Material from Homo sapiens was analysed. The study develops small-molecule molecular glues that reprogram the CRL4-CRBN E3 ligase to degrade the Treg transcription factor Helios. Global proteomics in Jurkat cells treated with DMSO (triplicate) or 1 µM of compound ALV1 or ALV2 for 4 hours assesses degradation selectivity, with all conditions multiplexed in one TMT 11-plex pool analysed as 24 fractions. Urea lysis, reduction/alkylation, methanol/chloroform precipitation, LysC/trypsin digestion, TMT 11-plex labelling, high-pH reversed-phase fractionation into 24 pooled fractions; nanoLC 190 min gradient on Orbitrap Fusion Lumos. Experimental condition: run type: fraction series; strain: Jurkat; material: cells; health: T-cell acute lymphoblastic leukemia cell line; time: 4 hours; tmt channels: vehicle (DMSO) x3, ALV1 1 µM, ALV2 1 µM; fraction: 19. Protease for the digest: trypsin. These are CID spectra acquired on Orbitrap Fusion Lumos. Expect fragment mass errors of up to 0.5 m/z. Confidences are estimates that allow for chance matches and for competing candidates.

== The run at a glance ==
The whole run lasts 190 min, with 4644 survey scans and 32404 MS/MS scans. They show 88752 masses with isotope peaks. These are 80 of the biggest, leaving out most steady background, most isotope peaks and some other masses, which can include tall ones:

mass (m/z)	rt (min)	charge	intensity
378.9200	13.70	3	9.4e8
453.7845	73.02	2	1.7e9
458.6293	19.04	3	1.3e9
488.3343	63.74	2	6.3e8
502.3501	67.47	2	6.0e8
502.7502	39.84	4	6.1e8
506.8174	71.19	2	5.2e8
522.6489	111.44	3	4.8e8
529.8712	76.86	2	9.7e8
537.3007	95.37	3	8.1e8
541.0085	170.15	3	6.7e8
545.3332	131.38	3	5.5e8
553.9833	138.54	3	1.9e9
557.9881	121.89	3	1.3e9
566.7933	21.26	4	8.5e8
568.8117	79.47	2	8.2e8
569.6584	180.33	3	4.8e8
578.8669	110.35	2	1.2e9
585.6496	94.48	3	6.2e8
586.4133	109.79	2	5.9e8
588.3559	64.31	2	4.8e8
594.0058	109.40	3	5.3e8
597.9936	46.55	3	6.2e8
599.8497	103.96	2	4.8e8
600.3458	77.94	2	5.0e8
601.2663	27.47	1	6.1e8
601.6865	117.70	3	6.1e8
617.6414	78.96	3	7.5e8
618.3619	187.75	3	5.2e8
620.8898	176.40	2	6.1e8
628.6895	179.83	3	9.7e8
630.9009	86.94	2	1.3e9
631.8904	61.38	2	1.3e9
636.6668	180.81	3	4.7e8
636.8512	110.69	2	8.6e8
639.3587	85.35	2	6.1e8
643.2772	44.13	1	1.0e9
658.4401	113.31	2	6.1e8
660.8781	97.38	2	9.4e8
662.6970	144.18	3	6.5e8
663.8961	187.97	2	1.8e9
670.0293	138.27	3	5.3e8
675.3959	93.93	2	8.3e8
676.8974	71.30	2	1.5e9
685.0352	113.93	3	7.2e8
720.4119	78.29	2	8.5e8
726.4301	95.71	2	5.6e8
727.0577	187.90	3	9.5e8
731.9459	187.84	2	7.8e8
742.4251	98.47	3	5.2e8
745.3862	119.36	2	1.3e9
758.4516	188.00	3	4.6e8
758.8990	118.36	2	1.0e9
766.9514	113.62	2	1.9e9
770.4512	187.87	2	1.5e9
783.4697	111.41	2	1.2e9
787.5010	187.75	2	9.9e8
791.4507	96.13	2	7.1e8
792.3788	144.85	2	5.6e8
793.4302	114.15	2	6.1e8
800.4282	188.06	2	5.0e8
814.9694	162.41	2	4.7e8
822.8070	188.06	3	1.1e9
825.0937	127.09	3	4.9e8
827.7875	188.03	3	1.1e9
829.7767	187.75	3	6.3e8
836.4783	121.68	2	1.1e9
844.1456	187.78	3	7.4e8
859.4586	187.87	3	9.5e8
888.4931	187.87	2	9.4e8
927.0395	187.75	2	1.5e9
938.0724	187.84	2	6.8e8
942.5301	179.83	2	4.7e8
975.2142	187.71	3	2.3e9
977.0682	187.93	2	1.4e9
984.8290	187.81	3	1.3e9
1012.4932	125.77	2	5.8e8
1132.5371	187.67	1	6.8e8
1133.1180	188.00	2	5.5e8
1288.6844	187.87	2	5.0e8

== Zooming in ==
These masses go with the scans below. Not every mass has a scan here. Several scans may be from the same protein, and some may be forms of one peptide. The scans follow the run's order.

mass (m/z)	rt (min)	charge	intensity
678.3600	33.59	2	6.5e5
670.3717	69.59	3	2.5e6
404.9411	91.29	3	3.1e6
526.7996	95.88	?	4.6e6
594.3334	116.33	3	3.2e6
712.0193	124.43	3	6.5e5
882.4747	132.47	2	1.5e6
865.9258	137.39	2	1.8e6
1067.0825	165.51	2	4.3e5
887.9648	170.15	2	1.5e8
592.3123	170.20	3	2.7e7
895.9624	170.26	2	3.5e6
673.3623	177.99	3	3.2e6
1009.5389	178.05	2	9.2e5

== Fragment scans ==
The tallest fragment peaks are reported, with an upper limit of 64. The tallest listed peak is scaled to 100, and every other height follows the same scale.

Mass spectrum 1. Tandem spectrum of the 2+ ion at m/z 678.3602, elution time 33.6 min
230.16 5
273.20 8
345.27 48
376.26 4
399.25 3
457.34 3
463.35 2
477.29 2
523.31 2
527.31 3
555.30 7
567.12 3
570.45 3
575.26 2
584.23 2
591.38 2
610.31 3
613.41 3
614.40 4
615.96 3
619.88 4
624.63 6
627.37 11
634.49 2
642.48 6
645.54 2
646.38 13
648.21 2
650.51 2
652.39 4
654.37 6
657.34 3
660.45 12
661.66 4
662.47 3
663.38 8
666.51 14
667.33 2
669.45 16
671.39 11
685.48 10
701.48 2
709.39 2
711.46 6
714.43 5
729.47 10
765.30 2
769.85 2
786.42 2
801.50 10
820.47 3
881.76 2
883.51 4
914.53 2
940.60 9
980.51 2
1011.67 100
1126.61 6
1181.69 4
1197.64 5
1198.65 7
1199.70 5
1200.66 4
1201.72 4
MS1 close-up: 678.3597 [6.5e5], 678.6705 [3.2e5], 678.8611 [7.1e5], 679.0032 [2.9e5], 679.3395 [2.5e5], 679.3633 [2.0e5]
Interpretation: (+229.16)-DPLSSPGGPGSR
Confidence: high, 99%
Source protein: Echinoderm microtubule-associated protein-like 3 (EML3, Q32P44)
Annotation: b_1 = 345.27, y_4-NH3 = 399.25, b_3 = 555.30, y_7-NH3 = 610.31, a_4 = 614.40, y_7 = 627.37, b_4 = 642.48, parent-H2O++ = 669.45, a_5 = 701.48, b_5-H2O = 711.46, y_8 = 714.43, b_5 = 729.47, y_9 = 801.50, b_7 = 883.51, y_10 = 914.53, b_8 = 940.60, y_11 = 1011.67, b_11 = 1181.69

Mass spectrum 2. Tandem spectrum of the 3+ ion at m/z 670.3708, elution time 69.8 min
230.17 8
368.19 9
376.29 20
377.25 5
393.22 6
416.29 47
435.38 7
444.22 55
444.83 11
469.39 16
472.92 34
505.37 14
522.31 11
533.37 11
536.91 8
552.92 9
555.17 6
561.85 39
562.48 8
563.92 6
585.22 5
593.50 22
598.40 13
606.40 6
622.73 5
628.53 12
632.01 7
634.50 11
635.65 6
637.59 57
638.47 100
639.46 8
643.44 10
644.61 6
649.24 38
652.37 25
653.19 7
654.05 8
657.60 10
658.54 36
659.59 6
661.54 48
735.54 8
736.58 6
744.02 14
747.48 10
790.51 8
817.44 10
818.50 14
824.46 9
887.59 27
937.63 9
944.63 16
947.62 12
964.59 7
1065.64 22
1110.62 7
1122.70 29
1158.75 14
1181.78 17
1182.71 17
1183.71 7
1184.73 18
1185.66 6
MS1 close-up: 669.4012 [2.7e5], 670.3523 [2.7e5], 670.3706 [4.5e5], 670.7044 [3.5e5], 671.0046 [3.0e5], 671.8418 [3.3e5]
Interpretation: (+229.16)-SPPSPELQGPPSTEK(+229.16)
Confidence: high, 99%
Source protein: Bcl-2-like protein 12 (BCL2L12, Q9HB09)
Annotation: y_1 = 376.29, y_1 M+1 = 377.25, y_6++ = 444.22, b_7++ = 469.39, y_7++ = 472.92, y_2 = 505.37, b_8++ = 533.37, y_8++ = 536.91, b_9-H2O++ = 552.92, b_9++ = 561.85, y_9++ = 593.50, b_4 = 598.40, y_3 = 606.40, b_13-H2O++ = 744.02, y_5 = 790.51, b_14++ = 817.44, b_6 = 824.46, y_6 = 887.59, b_7 = 937.63, y_7 = 944.63, b_8 = 1065.64, b_9 = 1122.70

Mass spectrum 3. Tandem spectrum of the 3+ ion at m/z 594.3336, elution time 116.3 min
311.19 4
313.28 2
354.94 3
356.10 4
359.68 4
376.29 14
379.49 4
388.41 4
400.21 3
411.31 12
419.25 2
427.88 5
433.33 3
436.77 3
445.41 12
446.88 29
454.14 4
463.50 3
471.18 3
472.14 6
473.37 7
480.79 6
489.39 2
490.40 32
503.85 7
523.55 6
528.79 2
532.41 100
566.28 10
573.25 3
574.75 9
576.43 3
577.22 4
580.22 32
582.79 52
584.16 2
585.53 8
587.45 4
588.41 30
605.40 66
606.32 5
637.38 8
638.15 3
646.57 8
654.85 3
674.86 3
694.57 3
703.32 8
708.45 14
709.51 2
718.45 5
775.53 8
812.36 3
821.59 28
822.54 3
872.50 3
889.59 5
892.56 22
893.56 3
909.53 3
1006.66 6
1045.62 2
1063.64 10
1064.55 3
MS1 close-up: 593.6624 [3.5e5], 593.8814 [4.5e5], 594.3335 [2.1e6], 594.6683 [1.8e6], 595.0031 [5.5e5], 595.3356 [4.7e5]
Interpretation: (+229.16)-YSQ(+0.98)VLANGLDNK(+229.16)
Confidence: fairly high, 95%
Source protein: Small ribosomal subunit protein uS13 (RPS18, P62269)
Annotation: y_1 = 376.29, b_5++ = 411.31, y_6++ = 445.41, b_6++ = 446.88, y_2-NH3 = 473.37, y_7++ = 480.79, y_2 = 490.40, b_7++ = 503.85, b_8++ = 532.41, b_9-H2O++ = 580.22, y_3 = 605.40, y_3 M+1 = 606.32, b_10-H2O++ = 637.38, b_10++ = 646.57, b_11++ = 703.32, b_4 = 708.45, b_4 M+1 = 709.51, y_4 = 718.45, y_5 = 775.53, b_5 = 821.59, b_5 M+1 = 822.54, y_6 = 889.59, b_6 = 892.56, b_6 M+1 = 893.56, b_7 = 1006.66, b_8-H2O = 1045.62, b_8 = 1063.64, b_8 M+1 = 1064.55

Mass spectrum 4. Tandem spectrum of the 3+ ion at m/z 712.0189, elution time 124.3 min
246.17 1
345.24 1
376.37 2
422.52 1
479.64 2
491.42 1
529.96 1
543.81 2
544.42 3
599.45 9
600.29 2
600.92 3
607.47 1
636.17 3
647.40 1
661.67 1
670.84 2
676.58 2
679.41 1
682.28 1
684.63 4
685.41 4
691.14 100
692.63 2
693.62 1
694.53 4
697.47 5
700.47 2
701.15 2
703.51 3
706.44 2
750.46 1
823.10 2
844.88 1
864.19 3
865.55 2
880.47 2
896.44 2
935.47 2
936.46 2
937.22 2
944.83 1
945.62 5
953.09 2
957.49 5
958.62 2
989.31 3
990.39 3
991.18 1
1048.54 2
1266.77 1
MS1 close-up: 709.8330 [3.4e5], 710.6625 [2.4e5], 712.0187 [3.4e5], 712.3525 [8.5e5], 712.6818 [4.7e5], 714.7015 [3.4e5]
Interpretation: (+229.16)-LTYVHNELANMEEDAR
Confidence: high, 99%
Source protein: Dipeptidyl peptidase 8 (DPP8, Q6V1X1)
Annotation: b_7++ = 543.81, b_9++ = 636.17, b_12++ = 823.10, y_7 = 864.19, y_15++ = 896.44, y_8 = 935.47, b_6 = 957.49, b_6 M+1 = 958.62

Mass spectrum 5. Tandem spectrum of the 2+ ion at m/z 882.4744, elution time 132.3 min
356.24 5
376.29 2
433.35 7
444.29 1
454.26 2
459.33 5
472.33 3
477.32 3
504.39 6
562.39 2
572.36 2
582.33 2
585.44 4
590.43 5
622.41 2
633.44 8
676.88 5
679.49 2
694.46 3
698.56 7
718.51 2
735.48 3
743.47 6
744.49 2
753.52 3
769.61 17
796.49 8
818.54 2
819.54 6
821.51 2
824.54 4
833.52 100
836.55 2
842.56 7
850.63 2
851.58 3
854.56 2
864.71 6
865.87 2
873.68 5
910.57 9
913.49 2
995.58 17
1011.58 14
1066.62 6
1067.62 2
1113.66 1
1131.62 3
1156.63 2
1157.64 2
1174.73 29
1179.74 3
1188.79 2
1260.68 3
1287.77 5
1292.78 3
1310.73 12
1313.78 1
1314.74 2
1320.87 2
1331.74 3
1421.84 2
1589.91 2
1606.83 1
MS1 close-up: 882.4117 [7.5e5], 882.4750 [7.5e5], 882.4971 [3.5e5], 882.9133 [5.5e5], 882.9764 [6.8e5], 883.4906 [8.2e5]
Interpretation: YISLIYTNYEAGK(+229.16)
Confidence: high, 99%
Source protein: Glutathione S-transferase P (GSTP1, P09211)
Annotation: y_1 = 376.29, y_2 = 433.35, b_4-H2O = 459.33, b_4 = 477.32, y_3 = 504.39, a_5 = 562.39, b_5-H2O = 572.36, b_5 = 590.43, y_4 = 633.44, b_6-H2O = 735.48, b_6 = 753.52, y_5 = 796.49, b_7-H2O = 836.55, b_7 = 854.56, parent-H2O++ = 873.68, y_6 = 910.57, y_7 = 1011.58, b_9-H2O = 1113.66, b_9 = 1131.62, y_8-H2O = 1156.63, y_8 = 1174.73, b_10 = 1260.68, y_9 = 1287.77, b_11 = 1331.74

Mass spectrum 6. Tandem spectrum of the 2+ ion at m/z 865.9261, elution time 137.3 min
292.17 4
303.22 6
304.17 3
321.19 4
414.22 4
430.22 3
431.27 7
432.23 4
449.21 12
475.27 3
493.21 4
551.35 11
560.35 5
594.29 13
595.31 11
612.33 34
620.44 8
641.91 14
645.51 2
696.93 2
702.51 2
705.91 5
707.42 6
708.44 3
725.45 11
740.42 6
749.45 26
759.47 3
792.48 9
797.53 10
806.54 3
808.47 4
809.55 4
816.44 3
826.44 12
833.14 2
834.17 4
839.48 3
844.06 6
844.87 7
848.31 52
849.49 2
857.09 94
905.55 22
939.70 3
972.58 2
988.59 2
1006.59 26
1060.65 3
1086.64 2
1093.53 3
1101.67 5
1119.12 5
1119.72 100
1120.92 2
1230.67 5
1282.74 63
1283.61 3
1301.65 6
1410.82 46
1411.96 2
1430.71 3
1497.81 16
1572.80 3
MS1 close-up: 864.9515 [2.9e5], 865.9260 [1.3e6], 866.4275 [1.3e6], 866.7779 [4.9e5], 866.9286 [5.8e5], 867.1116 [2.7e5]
Interpretation: (+229.16)-FQDGDLTLYQSNT
Confidence: high, 99%
Source protein: Glutathione S-transferase P (GSTP1, P09211)
Annotation: y_3-H2O = 303.22, y_3 = 321.19, y_4-H2O = 431.27, y_4 = 449.21, y_5-H2O = 594.29, y_5 = 612.33, b_3 = 620.44, y_6-H2O = 707.42, y_6 = 725.45, b_5 = 792.48, y_7-H2O = 808.47, y_7 = 826.44, parent-H2O++ = 857.09, b_6 = 905.55, y_8 = 939.70, b_7-H2O = 988.59, b_7 = 1006.59, y_10-H2O = 1093.53, b_8-H2O = 1101.67, b_8 = 1119.72, b_8 M+1 = 1120.92, b_9 = 1282.74, b_9 M+1 = 1283.61, b_10 = 1410.82, b_10 M+1 = 1411.96, b_11 = 1497.81

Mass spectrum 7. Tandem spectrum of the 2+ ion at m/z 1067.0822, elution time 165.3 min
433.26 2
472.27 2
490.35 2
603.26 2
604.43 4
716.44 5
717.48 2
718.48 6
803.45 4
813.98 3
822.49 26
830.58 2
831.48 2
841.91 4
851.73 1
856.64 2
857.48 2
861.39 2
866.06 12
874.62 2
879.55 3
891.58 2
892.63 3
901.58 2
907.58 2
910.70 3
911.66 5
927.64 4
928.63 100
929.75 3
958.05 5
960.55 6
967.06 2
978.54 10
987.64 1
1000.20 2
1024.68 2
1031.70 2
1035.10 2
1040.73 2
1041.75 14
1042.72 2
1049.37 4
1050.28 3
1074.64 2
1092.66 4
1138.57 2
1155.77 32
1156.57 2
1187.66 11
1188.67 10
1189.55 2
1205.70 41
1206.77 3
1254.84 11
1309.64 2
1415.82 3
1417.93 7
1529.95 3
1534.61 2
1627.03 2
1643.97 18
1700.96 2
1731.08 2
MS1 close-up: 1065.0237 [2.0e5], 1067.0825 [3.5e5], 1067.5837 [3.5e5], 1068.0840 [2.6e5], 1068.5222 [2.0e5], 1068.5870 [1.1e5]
Interpretation: AFLASPEYVNLPINGNGK(+229.16)
Confidence: high, 99%
Source protein: Glutathione S-transferase P (GSTP1, P09211)
Annotation: y_2 = 433.26, b_5 = 490.35, y_4 = 604.43, b_7 = 716.44, b_7 M+1 = 717.48, y_5 = 718.48, y_13++ = 822.49, y_6 = 831.48, y_14++ = 866.06, b_8 = 879.55, y_15-H2O++ = 892.63, y_15++ = 901.58, y_7-H2O = 910.70, y_7-NH3 = 911.66, y_7 = 928.63, y_7 M+1 = 929.75, y_16++ = 958.05, b_9-H2O = 960.55, b_9 = 978.54, y_8-NH3 = 1024.68, y_8 = 1041.75, y_8 M+1 = 1042.72, b_10-H2O = 1074.64, b_10 = 1092.66, y_9 = 1155.77, b_11-H2O = 1187.66, b_11 = 1205.70, b_11 M+1 = 1206.77, y_10 = 1254.84, b_13 = 1415.82, y_11 = 1417.93, y_13-NH3 = 1627.03, y_13 = 1643.97, b_16 = 1700.96, y_14 = 1731.08

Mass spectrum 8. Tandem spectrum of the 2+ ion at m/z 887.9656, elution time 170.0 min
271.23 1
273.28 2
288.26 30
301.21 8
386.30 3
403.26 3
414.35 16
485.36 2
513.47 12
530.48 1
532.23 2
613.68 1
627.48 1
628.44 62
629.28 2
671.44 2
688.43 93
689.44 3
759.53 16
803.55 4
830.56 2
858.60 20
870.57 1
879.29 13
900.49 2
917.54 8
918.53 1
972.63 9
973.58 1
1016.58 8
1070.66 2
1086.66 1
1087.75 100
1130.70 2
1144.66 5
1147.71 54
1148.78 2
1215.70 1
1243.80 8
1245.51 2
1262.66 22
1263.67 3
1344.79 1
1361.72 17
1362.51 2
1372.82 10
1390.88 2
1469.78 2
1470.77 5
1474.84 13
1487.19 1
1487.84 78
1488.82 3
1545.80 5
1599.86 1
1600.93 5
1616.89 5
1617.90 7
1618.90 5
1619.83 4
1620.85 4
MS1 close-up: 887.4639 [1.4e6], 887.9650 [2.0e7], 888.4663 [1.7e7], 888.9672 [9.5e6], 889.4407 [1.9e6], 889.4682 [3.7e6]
Interpretation: (+229.16)-ALVDMVNDGVEDLR
Confidence: high, 99%
Source protein: Glutathione S-transferase P (GSTP1, P09211)
Annotation: a_1 = 273.28, y_2 = 288.26, b_1 = 301.21, y_3 = 403.26, b_2 = 414.35, a_3 = 485.36, b_3 = 513.47, b_4 = 628.44, b_4 M+1 = 629.28, y_6 = 688.43, y_6 M+1 = 689.44, b_5 = 759.53, y_7 = 803.55, b_6 = 858.60, parent-H2O++ = 879.29, y_8 = 917.54, y_8 M+1 = 918.53, b_7 = 972.63, b_7 M+1 = 973.58, y_9 = 1016.58, b_8-NH3 = 1070.66, b_8 = 1087.75, b_9 = 1144.66, y_10 = 1147.71, y_10 M+1 = 1148.78, b_10 = 1243.80, y_11 = 1262.66, y_11 M+1 = 1263.67, y_12 = 1361.72, b_11 = 1372.82, b_12-H2O = 1469.78, b_12-NH3 = 1470.77, y_13 = 1474.84, b_12 = 1487.84, b_12 M+1 = 1488.82, b_13 = 1600.93

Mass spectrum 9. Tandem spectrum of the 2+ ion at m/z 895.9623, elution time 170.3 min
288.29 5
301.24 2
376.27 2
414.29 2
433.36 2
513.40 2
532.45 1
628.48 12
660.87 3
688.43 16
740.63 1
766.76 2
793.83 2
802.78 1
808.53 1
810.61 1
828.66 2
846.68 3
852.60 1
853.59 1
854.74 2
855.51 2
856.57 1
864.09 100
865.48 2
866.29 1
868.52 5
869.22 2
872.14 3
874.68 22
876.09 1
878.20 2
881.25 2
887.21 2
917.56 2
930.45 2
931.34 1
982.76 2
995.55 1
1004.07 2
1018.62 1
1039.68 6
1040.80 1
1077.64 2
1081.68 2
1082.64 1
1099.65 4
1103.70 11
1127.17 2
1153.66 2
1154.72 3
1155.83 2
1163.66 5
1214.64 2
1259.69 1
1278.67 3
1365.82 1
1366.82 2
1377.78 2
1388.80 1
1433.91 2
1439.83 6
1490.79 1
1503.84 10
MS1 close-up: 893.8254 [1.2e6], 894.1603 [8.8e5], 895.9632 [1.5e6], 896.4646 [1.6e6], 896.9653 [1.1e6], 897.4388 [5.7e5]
Against scan 8, this peptide measures about 15.99 Da heavier. The peaks in common include scan 8's b_2, b_3, b_4, y_2 and y_6. Shifted by that mass: scan 8's b_6 to 874.68, b_8 to 1103.70, b_11 to 1388.80, b_12 to 1503.84, y_10 to 1163.66.
Interpretation: (+229.16)-ALVDM(+15.99)VNDGVEDLR
Confidence: high, 99%
Source protein: Glutathione S-transferase P (GSTP1, P09211)
Annotation: y_2 = 288.29, b_2 = 414.29, b_3 = 513.40, b_4 = 628.48, y_6 = 688.43, a_6 = 846.68, b_6 = 874.68, parent-H2O++ = 887.21, b_8 = 1103.70, y_10 = 1163.66, y_11 = 1278.67, b_11 = 1388.80, b_12 = 1503.84

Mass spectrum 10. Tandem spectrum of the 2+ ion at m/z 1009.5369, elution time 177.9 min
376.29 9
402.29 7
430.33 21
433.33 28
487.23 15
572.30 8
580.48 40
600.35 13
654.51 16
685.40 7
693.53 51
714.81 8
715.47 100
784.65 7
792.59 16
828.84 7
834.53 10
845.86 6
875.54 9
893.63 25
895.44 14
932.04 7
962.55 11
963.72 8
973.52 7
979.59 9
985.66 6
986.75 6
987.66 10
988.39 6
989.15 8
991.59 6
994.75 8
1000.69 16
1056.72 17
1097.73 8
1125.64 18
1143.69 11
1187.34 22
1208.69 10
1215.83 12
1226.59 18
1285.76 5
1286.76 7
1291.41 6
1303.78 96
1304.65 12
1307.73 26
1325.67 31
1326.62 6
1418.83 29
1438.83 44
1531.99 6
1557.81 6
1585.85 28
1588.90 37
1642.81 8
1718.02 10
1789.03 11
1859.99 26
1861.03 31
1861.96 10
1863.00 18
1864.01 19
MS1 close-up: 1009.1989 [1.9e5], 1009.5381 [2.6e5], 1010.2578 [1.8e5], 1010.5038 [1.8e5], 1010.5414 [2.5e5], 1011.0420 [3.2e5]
Interpretation: (+229.16)-AEGLDC(+57.02)SYTVLFGK(+229.16)
Confidence: high, 99%
Source protein: DNA oxidative demethylase ALKBH2 (ALKBH2, Q6NS38)
Annotation: y_1 = 376.29, a_2 = 402.29, b_2 = 430.33, y_2 = 433.33, b_3 = 487.23, y_8++ or a_4 = 572.30, y_3 = 580.48, b_4 = 600.35, y_4 = 693.53, b_5 = 715.47, y_5 = 792.59, b_6 = 875.54, y_6 = 893.63, b_7 = 962.55, b_7 M+1 = 963.72, parent-H2O++ = 1000.69, y_7 = 1056.72, a_8 = 1097.73, b_8 = 1125.64, y_8 = 1143.69, b_9-H2O = 1208.69, b_9 = 1226.59, y_9-H2O = 1285.76, y_9-NH3 = 1286.76, y_9 = 1303.78, y_9 M+1 = 1304.65, b_10-H2O = 1307.73, b_10 = 1325.67, b_10 M+1 = 1326.62, y_10 = 1418.83, b_11 = 1438.83, y_11 = 1531.99, a_12 = 1557.81, b_12 = 1585.85, y_12 = 1588.90, b_13 = 1642.81, y_13 = 1718.02

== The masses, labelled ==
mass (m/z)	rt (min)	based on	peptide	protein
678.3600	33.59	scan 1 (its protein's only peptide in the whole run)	(+229.16)-DPLSSPGGPGSR	EML3 (rests on one peptide)
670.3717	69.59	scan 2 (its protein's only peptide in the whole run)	(+229.16)-SPPSPELQGPPSTEK(+229.16)	BCL2L12 (rests on one peptide)
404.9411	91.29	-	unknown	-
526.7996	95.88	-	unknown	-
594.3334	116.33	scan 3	(+229.16)-YSQ(+0.98)VLANGLDNK(+229.16)	RPS18
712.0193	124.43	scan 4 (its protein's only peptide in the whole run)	(+229.16)-LTYVHNELANMEEDAR	DPP8 (rests on one peptide)
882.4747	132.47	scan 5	YISLIYTNYEAGK(+229.16)	GSTP1
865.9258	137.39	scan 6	(+229.16)-FQDGDLTLYQSNT	GSTP1
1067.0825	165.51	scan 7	AFLASPEYVNLPINGNGK(+229.16)	GSTP1
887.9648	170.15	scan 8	(+229.16)-ALVDMVNDGVEDLR	GSTP1
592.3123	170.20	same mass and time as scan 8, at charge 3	(+229.16)-ALVDMVNDGVEDLR	GSTP1
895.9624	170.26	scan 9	(+229.16)-ALVDM(+15.99)VNDGVEDLR	GSTP1
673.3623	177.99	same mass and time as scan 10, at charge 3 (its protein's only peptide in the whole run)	(+229.16)-AEGLDC(+57.02)SYTVLFGK(+229.16)	ALKBH2 (rests on one peptide)
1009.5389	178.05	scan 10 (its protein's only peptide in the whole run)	(+229.16)-AEGLDC(+57.02)SYTVLFGK(+229.16)	ALKBH2 (rests on one peptide)

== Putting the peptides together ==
- Scans 5, 6, 7, 8 and 9: 4 peptides of Glutathione S-transferase P (GSTP1, P09211). These scans cover residues 56-68, 88-101, 104-116 and 192-209 of its 210 residues.